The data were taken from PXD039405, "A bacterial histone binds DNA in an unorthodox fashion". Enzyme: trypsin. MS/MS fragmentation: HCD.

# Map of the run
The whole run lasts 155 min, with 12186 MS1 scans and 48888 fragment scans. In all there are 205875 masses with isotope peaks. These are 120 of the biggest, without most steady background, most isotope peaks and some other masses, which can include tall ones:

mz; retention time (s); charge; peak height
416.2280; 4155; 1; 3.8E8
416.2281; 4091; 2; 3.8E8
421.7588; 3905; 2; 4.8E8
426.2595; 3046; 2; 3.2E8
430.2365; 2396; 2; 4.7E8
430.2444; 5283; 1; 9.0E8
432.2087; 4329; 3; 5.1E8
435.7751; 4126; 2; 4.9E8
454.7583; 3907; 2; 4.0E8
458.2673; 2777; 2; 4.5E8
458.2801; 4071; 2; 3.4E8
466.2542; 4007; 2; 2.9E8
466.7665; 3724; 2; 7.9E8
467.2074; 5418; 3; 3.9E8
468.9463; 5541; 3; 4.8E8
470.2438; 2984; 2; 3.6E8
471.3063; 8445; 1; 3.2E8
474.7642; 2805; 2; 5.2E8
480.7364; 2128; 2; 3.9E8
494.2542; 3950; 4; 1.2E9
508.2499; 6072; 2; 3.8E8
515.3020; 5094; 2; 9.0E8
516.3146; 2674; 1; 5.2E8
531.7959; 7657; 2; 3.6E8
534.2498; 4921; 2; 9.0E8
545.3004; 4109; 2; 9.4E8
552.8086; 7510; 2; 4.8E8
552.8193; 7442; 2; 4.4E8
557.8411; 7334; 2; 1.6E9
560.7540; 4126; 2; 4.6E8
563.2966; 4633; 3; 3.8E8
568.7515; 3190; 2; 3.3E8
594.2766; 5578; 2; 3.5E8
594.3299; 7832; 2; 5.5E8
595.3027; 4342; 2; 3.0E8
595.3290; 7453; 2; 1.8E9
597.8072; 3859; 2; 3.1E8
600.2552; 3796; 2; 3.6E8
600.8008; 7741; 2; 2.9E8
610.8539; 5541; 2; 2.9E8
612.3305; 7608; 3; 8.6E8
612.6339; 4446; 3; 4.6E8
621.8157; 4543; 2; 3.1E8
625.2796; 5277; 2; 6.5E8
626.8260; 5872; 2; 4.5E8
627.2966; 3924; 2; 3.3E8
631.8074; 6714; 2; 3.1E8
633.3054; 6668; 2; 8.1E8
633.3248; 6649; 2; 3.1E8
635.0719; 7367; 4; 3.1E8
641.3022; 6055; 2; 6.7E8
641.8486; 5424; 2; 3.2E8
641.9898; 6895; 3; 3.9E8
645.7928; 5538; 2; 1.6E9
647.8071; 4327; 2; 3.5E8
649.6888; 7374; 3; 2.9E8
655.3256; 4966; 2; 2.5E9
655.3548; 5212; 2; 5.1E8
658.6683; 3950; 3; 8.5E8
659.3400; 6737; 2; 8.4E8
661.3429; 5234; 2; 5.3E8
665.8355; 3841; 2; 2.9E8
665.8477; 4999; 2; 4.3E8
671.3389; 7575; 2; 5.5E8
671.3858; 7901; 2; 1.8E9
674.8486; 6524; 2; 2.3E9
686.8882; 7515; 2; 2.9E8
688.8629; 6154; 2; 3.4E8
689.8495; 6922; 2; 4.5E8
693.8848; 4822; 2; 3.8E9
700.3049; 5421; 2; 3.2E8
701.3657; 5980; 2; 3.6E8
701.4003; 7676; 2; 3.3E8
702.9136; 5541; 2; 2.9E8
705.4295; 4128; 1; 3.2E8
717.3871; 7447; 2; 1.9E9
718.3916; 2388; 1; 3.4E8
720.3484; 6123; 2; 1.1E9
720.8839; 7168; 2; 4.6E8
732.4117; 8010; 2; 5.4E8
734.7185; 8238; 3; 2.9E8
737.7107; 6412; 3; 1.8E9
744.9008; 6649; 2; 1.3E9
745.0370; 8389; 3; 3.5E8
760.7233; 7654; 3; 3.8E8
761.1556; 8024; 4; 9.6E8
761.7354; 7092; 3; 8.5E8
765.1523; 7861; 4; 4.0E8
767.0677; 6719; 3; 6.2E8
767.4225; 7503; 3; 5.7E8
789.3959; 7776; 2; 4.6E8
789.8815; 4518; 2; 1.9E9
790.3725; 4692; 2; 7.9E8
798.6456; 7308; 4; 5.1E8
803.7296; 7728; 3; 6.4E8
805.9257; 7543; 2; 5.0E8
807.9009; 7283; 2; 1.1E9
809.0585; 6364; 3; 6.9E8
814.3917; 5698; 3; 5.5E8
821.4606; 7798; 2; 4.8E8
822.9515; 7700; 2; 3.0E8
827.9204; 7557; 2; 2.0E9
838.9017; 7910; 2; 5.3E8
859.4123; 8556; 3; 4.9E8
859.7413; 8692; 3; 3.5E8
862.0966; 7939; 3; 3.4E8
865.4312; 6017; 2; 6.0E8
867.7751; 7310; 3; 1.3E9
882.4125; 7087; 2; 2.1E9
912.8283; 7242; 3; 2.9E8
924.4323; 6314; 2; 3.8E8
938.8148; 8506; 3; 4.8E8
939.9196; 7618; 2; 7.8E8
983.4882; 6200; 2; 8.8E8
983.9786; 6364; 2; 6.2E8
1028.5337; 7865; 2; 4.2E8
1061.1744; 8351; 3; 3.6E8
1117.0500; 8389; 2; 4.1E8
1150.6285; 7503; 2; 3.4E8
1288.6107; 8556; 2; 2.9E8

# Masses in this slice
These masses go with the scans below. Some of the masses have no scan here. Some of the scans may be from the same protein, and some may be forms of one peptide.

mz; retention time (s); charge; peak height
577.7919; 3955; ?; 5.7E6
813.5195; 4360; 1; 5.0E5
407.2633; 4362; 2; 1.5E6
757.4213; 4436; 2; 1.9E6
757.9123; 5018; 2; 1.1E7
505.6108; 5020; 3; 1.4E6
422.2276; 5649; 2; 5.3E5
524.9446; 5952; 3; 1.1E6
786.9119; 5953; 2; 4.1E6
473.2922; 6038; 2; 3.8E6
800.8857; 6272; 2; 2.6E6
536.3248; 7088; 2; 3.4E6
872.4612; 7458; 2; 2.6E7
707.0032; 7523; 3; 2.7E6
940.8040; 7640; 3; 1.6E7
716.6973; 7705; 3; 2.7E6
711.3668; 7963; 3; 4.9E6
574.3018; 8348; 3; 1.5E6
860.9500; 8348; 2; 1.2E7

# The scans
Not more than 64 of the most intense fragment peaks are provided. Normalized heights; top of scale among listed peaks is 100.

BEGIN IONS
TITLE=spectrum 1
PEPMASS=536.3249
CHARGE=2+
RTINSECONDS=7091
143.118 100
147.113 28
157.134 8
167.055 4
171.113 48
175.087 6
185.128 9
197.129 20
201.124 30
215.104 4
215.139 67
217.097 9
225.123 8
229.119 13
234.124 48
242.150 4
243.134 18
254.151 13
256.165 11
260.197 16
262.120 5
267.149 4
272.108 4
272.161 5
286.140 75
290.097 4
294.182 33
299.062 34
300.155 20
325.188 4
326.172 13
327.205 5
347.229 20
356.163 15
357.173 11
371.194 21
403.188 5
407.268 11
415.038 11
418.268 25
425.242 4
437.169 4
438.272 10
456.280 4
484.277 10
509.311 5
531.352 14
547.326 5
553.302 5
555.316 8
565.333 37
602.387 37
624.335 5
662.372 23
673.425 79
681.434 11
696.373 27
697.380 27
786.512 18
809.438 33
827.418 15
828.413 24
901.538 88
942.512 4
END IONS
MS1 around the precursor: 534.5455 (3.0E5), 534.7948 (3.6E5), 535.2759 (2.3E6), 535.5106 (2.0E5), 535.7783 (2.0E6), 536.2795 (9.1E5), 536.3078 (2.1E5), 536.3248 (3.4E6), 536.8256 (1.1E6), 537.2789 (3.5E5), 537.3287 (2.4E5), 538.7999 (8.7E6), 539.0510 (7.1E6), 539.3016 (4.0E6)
Potential peptides:
1. AVDIAALASLK (very strong)
Protein: DUF4013 domain-containing protein (Bd0226, Q6MR72)
Identified fragments: a2 at 143.12, y1 at 147.11, internal IA-28 at 157.13, b2 at 171.11, internal IA at 185.13, internal SL at 201.12, internal VD at 215.10, internal DI at 229.12, internal LAS-18 at 254.15, internal IAA at 256.17, y2 at 260.20, internal LAS at 272.16, b3 at 286.14, internal DIA at 300.16, internal AALA at 327.21, y3 at 347.23, internal DIAA at 371.19, y4 at 418.27, y5 at 531.35, y6 at 602.39, y7 at 673.43, y8 at 786.51, y9 at 901.54
Likely co-fragmented peptide: ELMMGTIFK (2+, m/z 535.27): b2 at 243.13, y2 at 294.18, y3 at 407.27, y5 at 565.33, y6 at 696.37, y7 at 827.42

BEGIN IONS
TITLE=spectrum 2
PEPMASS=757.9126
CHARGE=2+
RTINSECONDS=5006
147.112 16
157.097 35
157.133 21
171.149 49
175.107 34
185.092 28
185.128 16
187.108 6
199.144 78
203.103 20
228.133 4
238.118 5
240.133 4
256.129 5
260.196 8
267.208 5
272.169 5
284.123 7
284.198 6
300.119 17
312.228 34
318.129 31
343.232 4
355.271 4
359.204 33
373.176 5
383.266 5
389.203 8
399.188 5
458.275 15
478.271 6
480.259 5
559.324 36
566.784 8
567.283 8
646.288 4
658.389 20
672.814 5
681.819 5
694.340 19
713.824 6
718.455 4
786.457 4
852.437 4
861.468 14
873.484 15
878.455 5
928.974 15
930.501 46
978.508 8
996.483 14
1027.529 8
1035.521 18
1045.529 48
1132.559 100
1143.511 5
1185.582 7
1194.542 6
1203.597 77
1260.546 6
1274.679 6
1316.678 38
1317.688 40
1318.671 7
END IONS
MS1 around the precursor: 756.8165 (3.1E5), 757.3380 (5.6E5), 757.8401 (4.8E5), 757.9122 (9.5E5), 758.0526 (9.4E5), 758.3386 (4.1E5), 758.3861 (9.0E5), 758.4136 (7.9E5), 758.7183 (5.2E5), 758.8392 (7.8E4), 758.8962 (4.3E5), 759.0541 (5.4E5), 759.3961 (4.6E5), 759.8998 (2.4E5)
Potential peptides:
1. VVLASN[Deamidated]GSQVTVSPR (very strong)
Protein: Outer membrane lipoprotein SlyB (slyB, P0A906, Escherichia coli)
Identified fragments: internal SP-28 at 157.10, internal LA-28 at 157.13, a2 at 171.15, internal SP at 185.09, internal LA at 185.13, internal VS at 187.11, b2 at 199.14, internal QV at 228.13, y2 at 272.17, internal VLA at 284.20, b3 at 312.23, a4 at 355.27, y3 at 359.20, b4 at 383.27, y4 at 458.28, y5 at 559.32, y11(2+) at 566.78, y11(2+) 13C at 567.28, y6 at 658.39, y7 at 786.46, y8 at 873.48, y9 at 930.50, y10-18 at 1027.53, y10 at 1045.53, y11 at 1132.56, y12-18 at 1185.58, y12 at 1203.60, y13 at 1316.68, y13 13C at 1317.69

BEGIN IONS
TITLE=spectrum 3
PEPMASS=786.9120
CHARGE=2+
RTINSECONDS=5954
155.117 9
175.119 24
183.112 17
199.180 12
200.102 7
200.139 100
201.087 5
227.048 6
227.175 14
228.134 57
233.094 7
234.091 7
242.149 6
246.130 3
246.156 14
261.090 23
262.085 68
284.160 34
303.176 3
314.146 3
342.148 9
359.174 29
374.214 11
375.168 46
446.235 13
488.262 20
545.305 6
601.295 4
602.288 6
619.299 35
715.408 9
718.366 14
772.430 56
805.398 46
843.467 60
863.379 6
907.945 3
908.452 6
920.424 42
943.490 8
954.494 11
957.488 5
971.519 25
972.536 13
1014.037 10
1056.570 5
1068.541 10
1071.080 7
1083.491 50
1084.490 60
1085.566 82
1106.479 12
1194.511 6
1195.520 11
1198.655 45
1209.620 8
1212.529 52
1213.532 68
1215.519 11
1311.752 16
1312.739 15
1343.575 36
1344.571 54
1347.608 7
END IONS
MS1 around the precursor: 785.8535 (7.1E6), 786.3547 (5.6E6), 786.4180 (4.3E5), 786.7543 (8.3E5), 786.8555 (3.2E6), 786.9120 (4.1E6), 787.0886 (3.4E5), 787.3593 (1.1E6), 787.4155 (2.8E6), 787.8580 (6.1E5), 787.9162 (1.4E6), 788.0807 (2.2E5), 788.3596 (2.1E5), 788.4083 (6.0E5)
Potential peptides:
1. TC[Carbamidomethyl]IINQAGGLVAEAR (very strong)
Protein: Glycerol kinase (glpK, Q6MJQ2)
Identified fragments: y1 at 175.12, a2 at 234.09, y2 at 246.16, b2 at 262.09, internal NQA at 314.15, b3 at 375.17, y4 at 446.24, y5 at 545.31, b5 at 602.29, y7 at 715.41, y8 at 772.43, y9 at 843.47, y10-17 at 954.49, y10 at 971.52, y11-17 at 1068.54, y11 at 1085.57, y12 at 1198.66, y13 at 1311.75
Likely co-fragmented peptide: NLMEYDSVMNAQR (2+, m/z 785.85): b2 at 228.13, y2 at 303.18, b3 at 359.17, y3 at 374.21, y5 at 619.30, y6 at 718.37, y7 at 805.40, y8 at 920.42, y9 at 1083.49, y10 at 1212.53, y11 at 1343.58

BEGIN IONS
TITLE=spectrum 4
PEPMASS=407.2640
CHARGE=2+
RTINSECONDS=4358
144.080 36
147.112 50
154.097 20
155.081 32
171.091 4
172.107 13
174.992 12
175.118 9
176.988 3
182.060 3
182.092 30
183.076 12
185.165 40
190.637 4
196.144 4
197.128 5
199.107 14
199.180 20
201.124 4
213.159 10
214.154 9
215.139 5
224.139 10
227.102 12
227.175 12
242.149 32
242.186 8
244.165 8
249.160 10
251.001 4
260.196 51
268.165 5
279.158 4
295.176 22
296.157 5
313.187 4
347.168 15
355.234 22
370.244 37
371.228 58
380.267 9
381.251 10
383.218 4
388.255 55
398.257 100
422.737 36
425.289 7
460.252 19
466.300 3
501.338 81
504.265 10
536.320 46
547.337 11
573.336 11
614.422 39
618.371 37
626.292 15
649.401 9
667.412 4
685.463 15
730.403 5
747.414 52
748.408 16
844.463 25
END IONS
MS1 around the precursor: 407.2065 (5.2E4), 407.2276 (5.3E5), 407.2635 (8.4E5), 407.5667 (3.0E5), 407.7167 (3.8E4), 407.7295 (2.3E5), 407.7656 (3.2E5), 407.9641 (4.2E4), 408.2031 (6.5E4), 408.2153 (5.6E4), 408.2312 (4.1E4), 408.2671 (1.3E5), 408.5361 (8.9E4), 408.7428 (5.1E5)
Potential peptides:
1. QALIQLK (very strong)
Protein: DUF4013 domain-containing protein (Bd0226, Q6MR72)
Identified fragments: y1 at 147.11, a2 at 172.11, b2-18 at 182.09, b2-17 at 183.08, internal LI-28 at 199.18, internal IQ-28 at 214.15, internal LI at 227.18, internal IQ at 242.15, y2-18 at 242.19, y2 at 260.20, b3-18 at 295.18, b3-17 at 296.16, b3 at 313.19, internal LIQ at 355.23, y3-18 at 370.24, y3-17 at 371.23, y3 at 388.26, parent-18(2+) at 398.26, y4 at 501.34, b5-18 at 536.32, y5 at 614.42, b6-18 at 649.40, b6 at 667.41, y6 at 685.46

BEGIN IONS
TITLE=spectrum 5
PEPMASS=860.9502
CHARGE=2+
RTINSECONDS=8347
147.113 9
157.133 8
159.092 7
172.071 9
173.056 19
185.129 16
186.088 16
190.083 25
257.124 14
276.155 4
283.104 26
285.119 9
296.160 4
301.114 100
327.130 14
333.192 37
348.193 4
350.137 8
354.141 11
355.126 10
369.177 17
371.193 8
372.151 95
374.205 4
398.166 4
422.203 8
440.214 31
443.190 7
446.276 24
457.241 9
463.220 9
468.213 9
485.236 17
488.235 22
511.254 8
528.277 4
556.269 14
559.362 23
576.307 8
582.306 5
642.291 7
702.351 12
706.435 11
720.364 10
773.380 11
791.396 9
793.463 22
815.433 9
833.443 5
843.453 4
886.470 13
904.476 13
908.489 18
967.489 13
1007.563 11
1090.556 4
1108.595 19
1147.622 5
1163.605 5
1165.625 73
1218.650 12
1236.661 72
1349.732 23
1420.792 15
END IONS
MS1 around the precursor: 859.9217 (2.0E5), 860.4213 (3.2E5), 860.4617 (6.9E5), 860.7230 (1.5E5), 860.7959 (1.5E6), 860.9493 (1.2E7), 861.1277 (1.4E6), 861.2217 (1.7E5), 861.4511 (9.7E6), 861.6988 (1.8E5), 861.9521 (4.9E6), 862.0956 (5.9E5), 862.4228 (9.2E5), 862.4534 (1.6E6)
Potential peptides:
1. DGQALAGTVDSFLLWK (very strong)
Protein: Glycerol kinase (glpK, Q6MJQ2)
Identified fragments: y1 at 147.11, internal AL-28 at 157.13, Imm-W at 159.09, b2 at 173.06, internal AL at 185.13, internal GQ at 186.09, internal GQA at 257.12, b3-18 at 283.10, b3 at 301.11, y2 at 333.19, internal SFL at 348.19, internal DSF at 350.14, b4-18 at 354.14, b4-17 at 355.13, b4 at 372.15, y3 at 446.28, a5 at 457.24, internal DSFL at 463.22, b5-17 at 468.21, b5 at 485.24, a6 at 528.28, b6 at 556.27, y4 at 559.36, y5 at 706.44, y6 at 793.46, y7 at 908.49, y8 at 1007.56, y9 at 1108.60, y10-18 at 1147.62, y10 at 1165.63, y11-18 at 1218.65, y11 at 1236.66, y12 at 1349.73, y13 at 1420.79

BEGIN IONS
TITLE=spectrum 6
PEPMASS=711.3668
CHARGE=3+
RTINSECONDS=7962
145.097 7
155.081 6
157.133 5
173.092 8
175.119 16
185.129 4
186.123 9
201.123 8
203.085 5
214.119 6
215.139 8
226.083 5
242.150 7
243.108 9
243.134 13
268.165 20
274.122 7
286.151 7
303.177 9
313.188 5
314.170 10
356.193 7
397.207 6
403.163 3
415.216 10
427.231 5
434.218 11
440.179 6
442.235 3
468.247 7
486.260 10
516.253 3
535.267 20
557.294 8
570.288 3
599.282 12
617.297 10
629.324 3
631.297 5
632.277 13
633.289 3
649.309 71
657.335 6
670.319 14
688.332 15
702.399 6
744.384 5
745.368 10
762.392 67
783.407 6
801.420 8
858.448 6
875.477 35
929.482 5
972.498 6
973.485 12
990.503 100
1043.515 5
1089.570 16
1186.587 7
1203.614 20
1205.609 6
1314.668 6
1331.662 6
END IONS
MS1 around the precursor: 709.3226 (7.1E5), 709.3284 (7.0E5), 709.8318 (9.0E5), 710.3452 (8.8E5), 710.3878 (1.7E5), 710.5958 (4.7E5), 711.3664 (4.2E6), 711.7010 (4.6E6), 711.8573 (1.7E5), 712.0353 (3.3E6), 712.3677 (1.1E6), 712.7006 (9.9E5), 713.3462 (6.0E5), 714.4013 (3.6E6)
Potential peptides:
1. ATLEAMALQNVDILNTMQR (very strong)
Protein: Glycerol kinase (glpK, Q6MJQ2)
Identified fragments: a2 at 145.10, b2-18 at 155.08, internal AL-28 at 157.13, b2 at 173.09, y1 at 175.12, internal AL at 185.13, internal NV-28 at 186.12, internal AM at 203.09, internal NV at 214.12, internal TL at 215.14, internal LQ at 242.15, internal QN at 243.11, internal LE at 243.13, b3-18 at 268.17, internal AMA at 274.12, y2-17 at 286.15, y2 at 303.18, internal ALQ at 313.19, internal LEA at 314.17, internal LQN at 356.19, b4-18 at 397.21, internal EAMA at 403.16, b4 at 415.22, internal ALQN at 427.23, y3 at 434.22, b5-18 at 468.25, b5 at 486.26, y4 at 535.27, b6-18 at 599.28, b6 at 617.30, y5-18 at 631.30, y5-17 at 632.28, y5 at 649.31, y11-18(2+) at 657.34, b7-18 at 670.32, b7 at 688.33, y6-18 at 744.38, y6-17 at 745.37, y6 at 762.39, b8-18 at 783.41, b8 at 801.42, y7-17 at 858.45, y7 at 875.48, b9 at 929.48, y8-18 at 972.50, y8-17 at 973.49, y8 at 990.50, b10 at 1043.52, y9 at 1089.57, y10-17 at 1186.59, y10 at 1203.61, y11 at 1331.66

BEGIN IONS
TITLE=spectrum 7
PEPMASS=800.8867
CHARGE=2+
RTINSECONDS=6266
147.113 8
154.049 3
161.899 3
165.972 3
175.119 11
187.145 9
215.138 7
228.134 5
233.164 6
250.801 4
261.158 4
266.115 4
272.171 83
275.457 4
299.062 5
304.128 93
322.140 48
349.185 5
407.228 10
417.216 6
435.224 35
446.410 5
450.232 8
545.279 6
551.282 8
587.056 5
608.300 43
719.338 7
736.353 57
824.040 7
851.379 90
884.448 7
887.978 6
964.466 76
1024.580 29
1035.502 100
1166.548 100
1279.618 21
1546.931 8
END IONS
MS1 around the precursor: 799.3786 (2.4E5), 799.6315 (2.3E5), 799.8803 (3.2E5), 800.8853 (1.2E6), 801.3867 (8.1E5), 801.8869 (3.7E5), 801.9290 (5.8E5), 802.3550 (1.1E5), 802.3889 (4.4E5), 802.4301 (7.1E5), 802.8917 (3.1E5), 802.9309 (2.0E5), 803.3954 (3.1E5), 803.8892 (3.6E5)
Potential peptides:
1. SSFIMAIDQGTTSSR (very strong)
Protein: Glycerol kinase (glpK, Q6MJQ2)
Identified fragments: y1 at 175.12, internal FI-28 at 233.16, internal FI at 261.16, b3-18 at 304.13, b3 at 322.14, y3 at 349.19, a4 at 407.23, b4-18 at 417.22, b4 at 435.22, y4 at 450.23, y5 at 551.28, y6 at 608.30, y7-17 at 719.34, y7 at 736.35, y8 at 851.38, y9 at 964.47, y10 at 1035.50, y11 at 1166.55, y12 at 1279.62

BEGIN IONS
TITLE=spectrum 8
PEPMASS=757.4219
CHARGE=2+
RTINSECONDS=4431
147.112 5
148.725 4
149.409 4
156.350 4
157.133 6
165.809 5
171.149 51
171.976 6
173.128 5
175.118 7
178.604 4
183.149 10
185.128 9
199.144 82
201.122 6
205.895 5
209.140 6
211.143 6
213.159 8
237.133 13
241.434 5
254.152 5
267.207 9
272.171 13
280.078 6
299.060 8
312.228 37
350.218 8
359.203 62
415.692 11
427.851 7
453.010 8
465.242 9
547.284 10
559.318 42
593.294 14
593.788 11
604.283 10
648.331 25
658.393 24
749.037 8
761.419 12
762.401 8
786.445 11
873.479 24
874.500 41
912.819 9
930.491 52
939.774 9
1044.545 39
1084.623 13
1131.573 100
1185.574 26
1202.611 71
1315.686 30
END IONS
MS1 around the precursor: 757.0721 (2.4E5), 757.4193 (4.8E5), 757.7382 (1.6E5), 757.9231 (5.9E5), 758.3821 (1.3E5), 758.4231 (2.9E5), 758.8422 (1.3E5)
Compared with scan 2, the neutral mass is about 0.98 Da lighter. The peaks in common include that scan's b3, y2, y3, y5, y6, y7, y8 and y9. Shifted by that mass: that scan's y10 to 1044.55, y11 to 1131.57, y12 to 1202.61, y13 to 1315.69.
Potential peptides:
1. VVLASNGSQVTVSPR (very strong)
Protein: Outer membrane lipoprotein SlyB (slyB, P0A906, Escherichia coli)
Identified fragments: internal LA-28 at 157.13, a2 at 171.15, internal VT-28 at 173.13, y1 at 175.12, internal LA at 185.13, b2 at 199.14, internal VT at 201.12, internal VL at 213.16, y2 at 272.17, b3 at 312.23, y3 at 359.20, y5 at 559.32, y12-17(2+) at 593.29, y6 at 658.39, y7 at 786.45, y8 at 873.48, y9 at 930.49, y10 at 1044.55, y11 at 1131.57, y12-17 at 1185.57, y12 at 1202.61, y13 at 1315.69

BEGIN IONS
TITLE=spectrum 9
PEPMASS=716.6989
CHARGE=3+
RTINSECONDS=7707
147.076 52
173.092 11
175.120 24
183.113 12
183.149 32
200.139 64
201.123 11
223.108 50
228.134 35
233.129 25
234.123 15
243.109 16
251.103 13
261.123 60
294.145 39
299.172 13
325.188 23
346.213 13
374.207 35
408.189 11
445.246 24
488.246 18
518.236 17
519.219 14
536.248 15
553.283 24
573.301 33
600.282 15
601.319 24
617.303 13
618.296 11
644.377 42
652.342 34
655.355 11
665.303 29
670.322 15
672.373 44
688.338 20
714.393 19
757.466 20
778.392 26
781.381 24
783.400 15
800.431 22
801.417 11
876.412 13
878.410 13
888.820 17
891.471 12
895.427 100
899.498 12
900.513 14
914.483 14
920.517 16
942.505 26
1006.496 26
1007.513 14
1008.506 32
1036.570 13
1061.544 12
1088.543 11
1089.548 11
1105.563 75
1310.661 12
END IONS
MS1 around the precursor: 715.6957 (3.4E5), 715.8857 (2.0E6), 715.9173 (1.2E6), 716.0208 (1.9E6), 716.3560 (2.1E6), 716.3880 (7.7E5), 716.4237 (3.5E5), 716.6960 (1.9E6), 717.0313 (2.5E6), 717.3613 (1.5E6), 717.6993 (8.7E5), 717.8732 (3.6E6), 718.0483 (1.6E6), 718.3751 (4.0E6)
Against scan 6, the neutral mass is about 16.00 Da heavier. Recurring here: scan 6's b2, b6, b7, b8 and y1. Shifted by that mass: that scan's y5 to 665.30, y6 to 778.39, y7 to 891.47, y8 to 1006.50, y9 to 1105.56.
Potential peptides:
1. ATLEAMALQNVDILNTM[Oxidation]QR (very strong)
Protein: Glycerol kinase (glpK, Q6MJQ2)
Identified fragments: b2 at 173.09, y1 at 175.12, y9(2+) at 553.28, b6 at 617.30, y5 at 665.30, b7-18 at 670.32, b7 at 688.34, y6-64 at 714.39, y6 at 778.39, b8-18 at 783.40, b8 at 801.42, y7 at 891.47, y8-64 at 942.51, y8 at 1006.50, y9-17 at 1088.54, y9-17 13C at 1089.55, y9 at 1105.56

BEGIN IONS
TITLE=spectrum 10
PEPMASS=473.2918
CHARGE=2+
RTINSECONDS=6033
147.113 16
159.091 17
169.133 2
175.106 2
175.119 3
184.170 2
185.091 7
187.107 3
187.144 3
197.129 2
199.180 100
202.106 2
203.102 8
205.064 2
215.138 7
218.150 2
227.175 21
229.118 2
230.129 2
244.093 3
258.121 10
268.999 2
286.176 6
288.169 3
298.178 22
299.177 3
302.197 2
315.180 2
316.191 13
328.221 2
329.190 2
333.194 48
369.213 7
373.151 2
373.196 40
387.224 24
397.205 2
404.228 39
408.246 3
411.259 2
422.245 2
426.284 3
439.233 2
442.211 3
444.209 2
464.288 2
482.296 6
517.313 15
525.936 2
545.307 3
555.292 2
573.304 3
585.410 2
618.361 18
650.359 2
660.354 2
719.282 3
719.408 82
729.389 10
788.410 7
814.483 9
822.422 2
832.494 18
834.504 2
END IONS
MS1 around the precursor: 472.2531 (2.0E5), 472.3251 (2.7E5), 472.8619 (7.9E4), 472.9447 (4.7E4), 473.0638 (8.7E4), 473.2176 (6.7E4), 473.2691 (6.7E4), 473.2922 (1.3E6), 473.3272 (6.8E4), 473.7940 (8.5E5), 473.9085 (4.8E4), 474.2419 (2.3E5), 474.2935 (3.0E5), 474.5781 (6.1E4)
Potential peptides:
1. LLTTIAWK (very strong)
Protein: Glycerol kinase (glpK, Q6MJQ2)
Identified fragments: y1 at 147.11, Imm-W at 159.09, internal TT-28 at 175.11, internal TT-18 at 185.09, internal LT-28 at 187.14, internal LT-18 at 197.13, a2 at 199.18, internal TT at 203.10, internal LT at 215.14, b2 at 227.18, internal AW-28 at 230.13, internal AW at 258.12, internal TIA at 286.18, y2-18 at 315.18, b3 at 328.22, y2 at 333.19, internal TTIA at 387.22, y3 at 404.23, b4-18 at 411.26, parent-18(2+) at 464.29, y4 at 517.31, y5 at 618.36, y6 at 719.41, y7-18 at 814.48, y7 at 832.49

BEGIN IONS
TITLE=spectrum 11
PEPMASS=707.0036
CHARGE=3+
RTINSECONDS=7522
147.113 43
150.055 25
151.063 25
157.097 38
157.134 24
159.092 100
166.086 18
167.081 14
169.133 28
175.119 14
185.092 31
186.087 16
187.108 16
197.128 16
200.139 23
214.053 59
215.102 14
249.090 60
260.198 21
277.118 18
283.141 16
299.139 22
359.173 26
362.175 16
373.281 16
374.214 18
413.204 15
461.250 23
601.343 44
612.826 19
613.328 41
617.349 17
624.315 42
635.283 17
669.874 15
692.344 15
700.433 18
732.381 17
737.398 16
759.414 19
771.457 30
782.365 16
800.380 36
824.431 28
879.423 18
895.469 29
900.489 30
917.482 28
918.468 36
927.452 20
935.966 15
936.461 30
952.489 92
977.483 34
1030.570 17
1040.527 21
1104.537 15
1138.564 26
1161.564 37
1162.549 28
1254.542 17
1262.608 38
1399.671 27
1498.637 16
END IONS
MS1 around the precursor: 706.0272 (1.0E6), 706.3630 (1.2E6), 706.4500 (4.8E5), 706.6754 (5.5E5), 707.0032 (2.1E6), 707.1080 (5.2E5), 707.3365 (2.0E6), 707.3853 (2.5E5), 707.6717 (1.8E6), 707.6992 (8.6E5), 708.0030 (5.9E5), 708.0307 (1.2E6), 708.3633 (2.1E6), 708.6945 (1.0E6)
Potential peptides:
1. TM[Oxidation]LMNIHTGWWDEDLLK (moderate)
2. TM[Oxidation]LMNIHTGWWDDELLK (very weak)
The fragments do not clearly separate these candidates.
Protein: Glycerol kinase (glpK, Q6MJQ2), if the peptide is right
Identified fragments under the best match: y1 at 147.11, Imm-W at 159.09, b2-64 at 185.09, b2 at 249.09, y2 at 260.20, internal LMN at 359.17, b3 at 362.18, y3 at 373.28, y5 at 617.35, y15(3+) at 624.32, y6 at 732.38, y14(2+) at 879.42, y7 at 918.47, y15-17(2+) at 927.45, y15(2+) at 935.97, y15(2+) 13C at 936.46, y8 at 1104.54, y9 at 1161.56, y10 at 1262.61, y11 at 1399.67

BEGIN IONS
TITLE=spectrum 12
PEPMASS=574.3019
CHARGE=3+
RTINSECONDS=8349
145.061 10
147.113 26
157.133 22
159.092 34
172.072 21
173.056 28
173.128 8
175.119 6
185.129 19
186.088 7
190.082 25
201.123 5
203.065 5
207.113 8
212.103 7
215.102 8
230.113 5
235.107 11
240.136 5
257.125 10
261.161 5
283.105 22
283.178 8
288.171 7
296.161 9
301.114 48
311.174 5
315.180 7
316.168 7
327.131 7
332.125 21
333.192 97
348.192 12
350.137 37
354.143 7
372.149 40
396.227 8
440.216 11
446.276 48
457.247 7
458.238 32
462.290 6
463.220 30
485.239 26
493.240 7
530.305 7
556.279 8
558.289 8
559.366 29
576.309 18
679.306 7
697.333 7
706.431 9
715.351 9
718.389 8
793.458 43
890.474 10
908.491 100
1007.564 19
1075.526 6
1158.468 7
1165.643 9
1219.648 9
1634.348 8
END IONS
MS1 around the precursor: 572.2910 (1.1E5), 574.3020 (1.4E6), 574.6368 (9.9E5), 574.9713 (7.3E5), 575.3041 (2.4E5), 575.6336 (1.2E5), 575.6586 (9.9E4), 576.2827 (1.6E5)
The same neutral mass as scan 5, at another charge and at about the same time. Recurring here: scan 5's y2, y3, y4, y5, y6, y7, y8 and y10.
Potential peptides:
1. DGQALAGTVDSFLLWK (very strong)
Protein: Glycerol kinase (glpK, Q6MJQ2)
Identified fragments: a2 at 145.06, y1 at 147.11, internal AL-28 at 157.13, Imm-W at 159.09, b2 at 173.06, internal TV-28 at 173.13, internal AL at 185.13, internal GQ at 186.09, internal TV at 201.12, internal DS at 203.07, internal SF-28 at 207.11, internal AGT-18 at 212.10, internal VD at 215.10, internal AGT at 230.11, internal SF at 235.11, internal GQA at 257.13, internal FL at 261.16, b3-18 at 283.11, b3 at 301.11, y2-18 at 315.18, y2-17 at 316.17, internal DSF-18 at 332.13, y2 at 333.19, internal SFL at 348.19, internal DSF at 350.14, b4-18 at 354.14, b4 at 372.15, y3 at 446.28, internal DSFL at 463.22, b5 at 485.24, b6 at 556.28, y4 at 559.37, y5 at 706.43, y6 at 793.46, y7-18 at 890.47, y7 at 908.49, y8 at 1007.56, y10 at 1165.64, y11-17 at 1219.65

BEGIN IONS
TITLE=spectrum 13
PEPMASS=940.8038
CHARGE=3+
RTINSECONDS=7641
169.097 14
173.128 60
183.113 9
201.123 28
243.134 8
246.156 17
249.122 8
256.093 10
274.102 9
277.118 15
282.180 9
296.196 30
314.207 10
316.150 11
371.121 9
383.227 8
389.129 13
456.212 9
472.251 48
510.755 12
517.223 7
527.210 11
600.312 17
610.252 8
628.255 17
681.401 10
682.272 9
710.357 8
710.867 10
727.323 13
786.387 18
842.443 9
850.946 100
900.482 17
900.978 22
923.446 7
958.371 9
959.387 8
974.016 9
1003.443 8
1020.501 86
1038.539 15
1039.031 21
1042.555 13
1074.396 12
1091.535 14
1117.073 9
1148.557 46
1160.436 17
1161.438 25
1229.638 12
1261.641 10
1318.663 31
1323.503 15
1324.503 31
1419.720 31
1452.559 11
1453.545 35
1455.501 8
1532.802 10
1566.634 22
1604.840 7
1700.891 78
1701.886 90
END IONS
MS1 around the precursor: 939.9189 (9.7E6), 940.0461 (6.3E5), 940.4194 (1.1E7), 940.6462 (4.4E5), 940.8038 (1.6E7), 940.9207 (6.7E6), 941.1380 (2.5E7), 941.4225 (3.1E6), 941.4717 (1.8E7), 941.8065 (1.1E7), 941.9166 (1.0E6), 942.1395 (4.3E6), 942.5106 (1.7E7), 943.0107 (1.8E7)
Potential peptides:
1. TVDGTDGVEFVPALTGLGAPHWQPEAR (very strong)
Protein: Glycerol kinase (glpK, Q6MJQ2)
Identified fragments: internal PA at 169.10, a2 at 173.13, b2-18 at 183.11, b2 at 201.12, y2 at 246.16, internal EF-28 at 249.12, internal DGT-18 at 256.09, internal DGT at 274.10, internal EF at 277.12, internal PAL at 282.18, b3 at 316.15, internal PALT at 383.23, internal DGTD at 389.13, b5-18 at 456.21, y4 at 472.25, y8(2+) at 510.76, y5 at 600.31, b7-18 at 628.26, y13(2+) at 710.36, b8-18 at 727.32, y6 at 786.39, y16-17(2+) at 842.44, y16(2+) at 850.95, y17(2+) at 900.48, y17(2+) 13C at 900.98, y7 at 923.45, y18(2+) at 974.02, b10-18 at 1003.44, y8 at 1020.50, y19(2+) at 1038.54, y19(2+) 13C at 1039.03, y9 at 1091.54, y10 at 1148.56, y11 at 1261.64, y12 at 1318.66, y13 at 1419.72, y14 at 1532.80, y16 at 1700.89, y16 13C at 1701.89

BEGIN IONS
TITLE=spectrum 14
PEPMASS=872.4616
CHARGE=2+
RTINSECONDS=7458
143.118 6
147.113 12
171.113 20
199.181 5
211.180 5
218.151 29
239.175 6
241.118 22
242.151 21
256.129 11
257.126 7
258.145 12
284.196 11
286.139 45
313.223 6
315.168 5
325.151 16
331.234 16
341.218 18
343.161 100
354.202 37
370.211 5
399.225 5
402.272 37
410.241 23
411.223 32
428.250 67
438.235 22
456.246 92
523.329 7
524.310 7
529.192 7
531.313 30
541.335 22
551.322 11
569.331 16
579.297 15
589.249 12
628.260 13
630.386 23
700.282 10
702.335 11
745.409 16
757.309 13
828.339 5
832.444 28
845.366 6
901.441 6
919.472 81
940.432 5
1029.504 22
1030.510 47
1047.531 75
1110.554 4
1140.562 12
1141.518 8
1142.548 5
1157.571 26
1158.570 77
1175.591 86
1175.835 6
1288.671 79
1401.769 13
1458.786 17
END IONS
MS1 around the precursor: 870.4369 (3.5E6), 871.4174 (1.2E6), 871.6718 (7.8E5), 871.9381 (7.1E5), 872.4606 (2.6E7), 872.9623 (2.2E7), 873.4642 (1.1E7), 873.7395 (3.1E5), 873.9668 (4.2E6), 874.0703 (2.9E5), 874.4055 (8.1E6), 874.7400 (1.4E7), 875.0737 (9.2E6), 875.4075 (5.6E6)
Potential peptides:
1. DGLGLIQQSSDVEALAK (very strong)
Protein: Glycerol kinase (glpK, Q6MJQ2)
Identified fragments: internal GL-28 at 143.12, y1 at 147.11, internal GL at 171.11, y2 at 218.15, internal IQ at 242.15, internal QQ at 257.13, a3 at 258.15, internal LGL at 284.20, b3 at 286.14, y3-18 at 313.22, a4 at 315.17, b4-18 at 325.15, y3 at 331.23, internal GLGL at 341.22, b4 at 343.16, internal IQQ at 370.21, y4 at 402.27, a5 at 428.25, b5-18 at 438.24, b5 at 456.25, y5 at 531.31, a6 at 541.34, b6-18 at 551.32, b6 at 569.33, y11-18(2+) at 579.30, y6 at 630.39, y7 at 745.41, y8 at 832.44, y9 at 919.47, y10-17 at 1030.51, y10 at 1047.53, y11-18 at 1157.57, y11-17 at 1158.57, y11 at 1175.59, y12 at 1288.67, y13 at 1401.77, y14 at 1458.79

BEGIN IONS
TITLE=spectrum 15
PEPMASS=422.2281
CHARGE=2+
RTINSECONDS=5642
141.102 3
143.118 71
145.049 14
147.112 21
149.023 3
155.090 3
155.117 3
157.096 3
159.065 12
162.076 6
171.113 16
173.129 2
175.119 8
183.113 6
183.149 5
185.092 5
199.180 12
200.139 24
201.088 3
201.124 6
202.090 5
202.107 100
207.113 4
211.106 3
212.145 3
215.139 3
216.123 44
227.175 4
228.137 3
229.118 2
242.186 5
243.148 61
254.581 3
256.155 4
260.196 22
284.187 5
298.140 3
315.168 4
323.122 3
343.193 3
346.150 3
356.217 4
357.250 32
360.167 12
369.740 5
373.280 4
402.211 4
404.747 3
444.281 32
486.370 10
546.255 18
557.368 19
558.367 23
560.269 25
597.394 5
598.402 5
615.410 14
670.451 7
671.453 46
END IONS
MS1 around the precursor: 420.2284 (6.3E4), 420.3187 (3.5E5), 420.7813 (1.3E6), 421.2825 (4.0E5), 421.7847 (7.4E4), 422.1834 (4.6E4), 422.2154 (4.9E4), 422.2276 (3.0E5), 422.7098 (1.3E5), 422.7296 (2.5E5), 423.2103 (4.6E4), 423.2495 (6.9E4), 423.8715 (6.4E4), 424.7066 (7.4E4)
Potential peptides: no reliable match

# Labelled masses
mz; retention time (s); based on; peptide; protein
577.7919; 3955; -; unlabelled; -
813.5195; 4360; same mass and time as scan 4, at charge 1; QALIQLK; DUF4013 domain-containing protein (Q6MR72)
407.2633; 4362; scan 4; QALIQLK; DUF4013 domain-containing protein (Q6MR72)
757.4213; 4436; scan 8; VVLASNGSQVTVSPR; slyB
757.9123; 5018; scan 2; VVLASN[Deamidated]GSQVTVSPR; slyB
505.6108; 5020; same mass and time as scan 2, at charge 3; VVLASN[Deamidated]GSQVTVSPR; slyB
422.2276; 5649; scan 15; unlabelled; -
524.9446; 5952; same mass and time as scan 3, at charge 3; TC[Carbamidomethyl]IINQAGGLVAEAR; glpK
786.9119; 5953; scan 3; TC[Carbamidomethyl]IINQAGGLVAEAR; glpK
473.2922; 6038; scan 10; LLTTIAWK; glpK
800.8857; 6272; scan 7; SSFIMAIDQGTTSSR; glpK
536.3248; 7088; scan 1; AVDIAALASLK; DUF4013 domain-containing protein (Q6MR72)
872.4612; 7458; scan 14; DGLGLIQQSSDVEALAK; glpK
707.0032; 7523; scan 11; TM[Oxidation]LMNIHTGWWDEDLLK (uncertain); glpK, if the peptide is right
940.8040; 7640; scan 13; TVDGTDGVEFVPALTGLGAPHWQPEAR; glpK
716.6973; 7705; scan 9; ATLEAMALQNVDILNTM[Oxidation]QR; glpK
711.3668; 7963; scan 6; ATLEAMALQNVDILNTMQR; glpK
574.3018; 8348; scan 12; DGQALAGTVDSFLLWK; glpK
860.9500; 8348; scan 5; DGQALAGTVDSFLLWK; glpK

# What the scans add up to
- Scans 1 and 4: 2 peptides of DUF4013 domain-containing protein (Bd0226, Q6MR72). These scans cover residues 6-12 and 142-152 of its 212 residues.
- Scans 3, 5, 6, 7, 9, 10, 12, 13 and 14: 7 peptides of Glycerol kinase (glpK, Q6MJQ2). These scans cover residues 4-33, 158-173, 287-294, 320-363 and 381-399 of its 495 residues. Scan 11 may belong here too.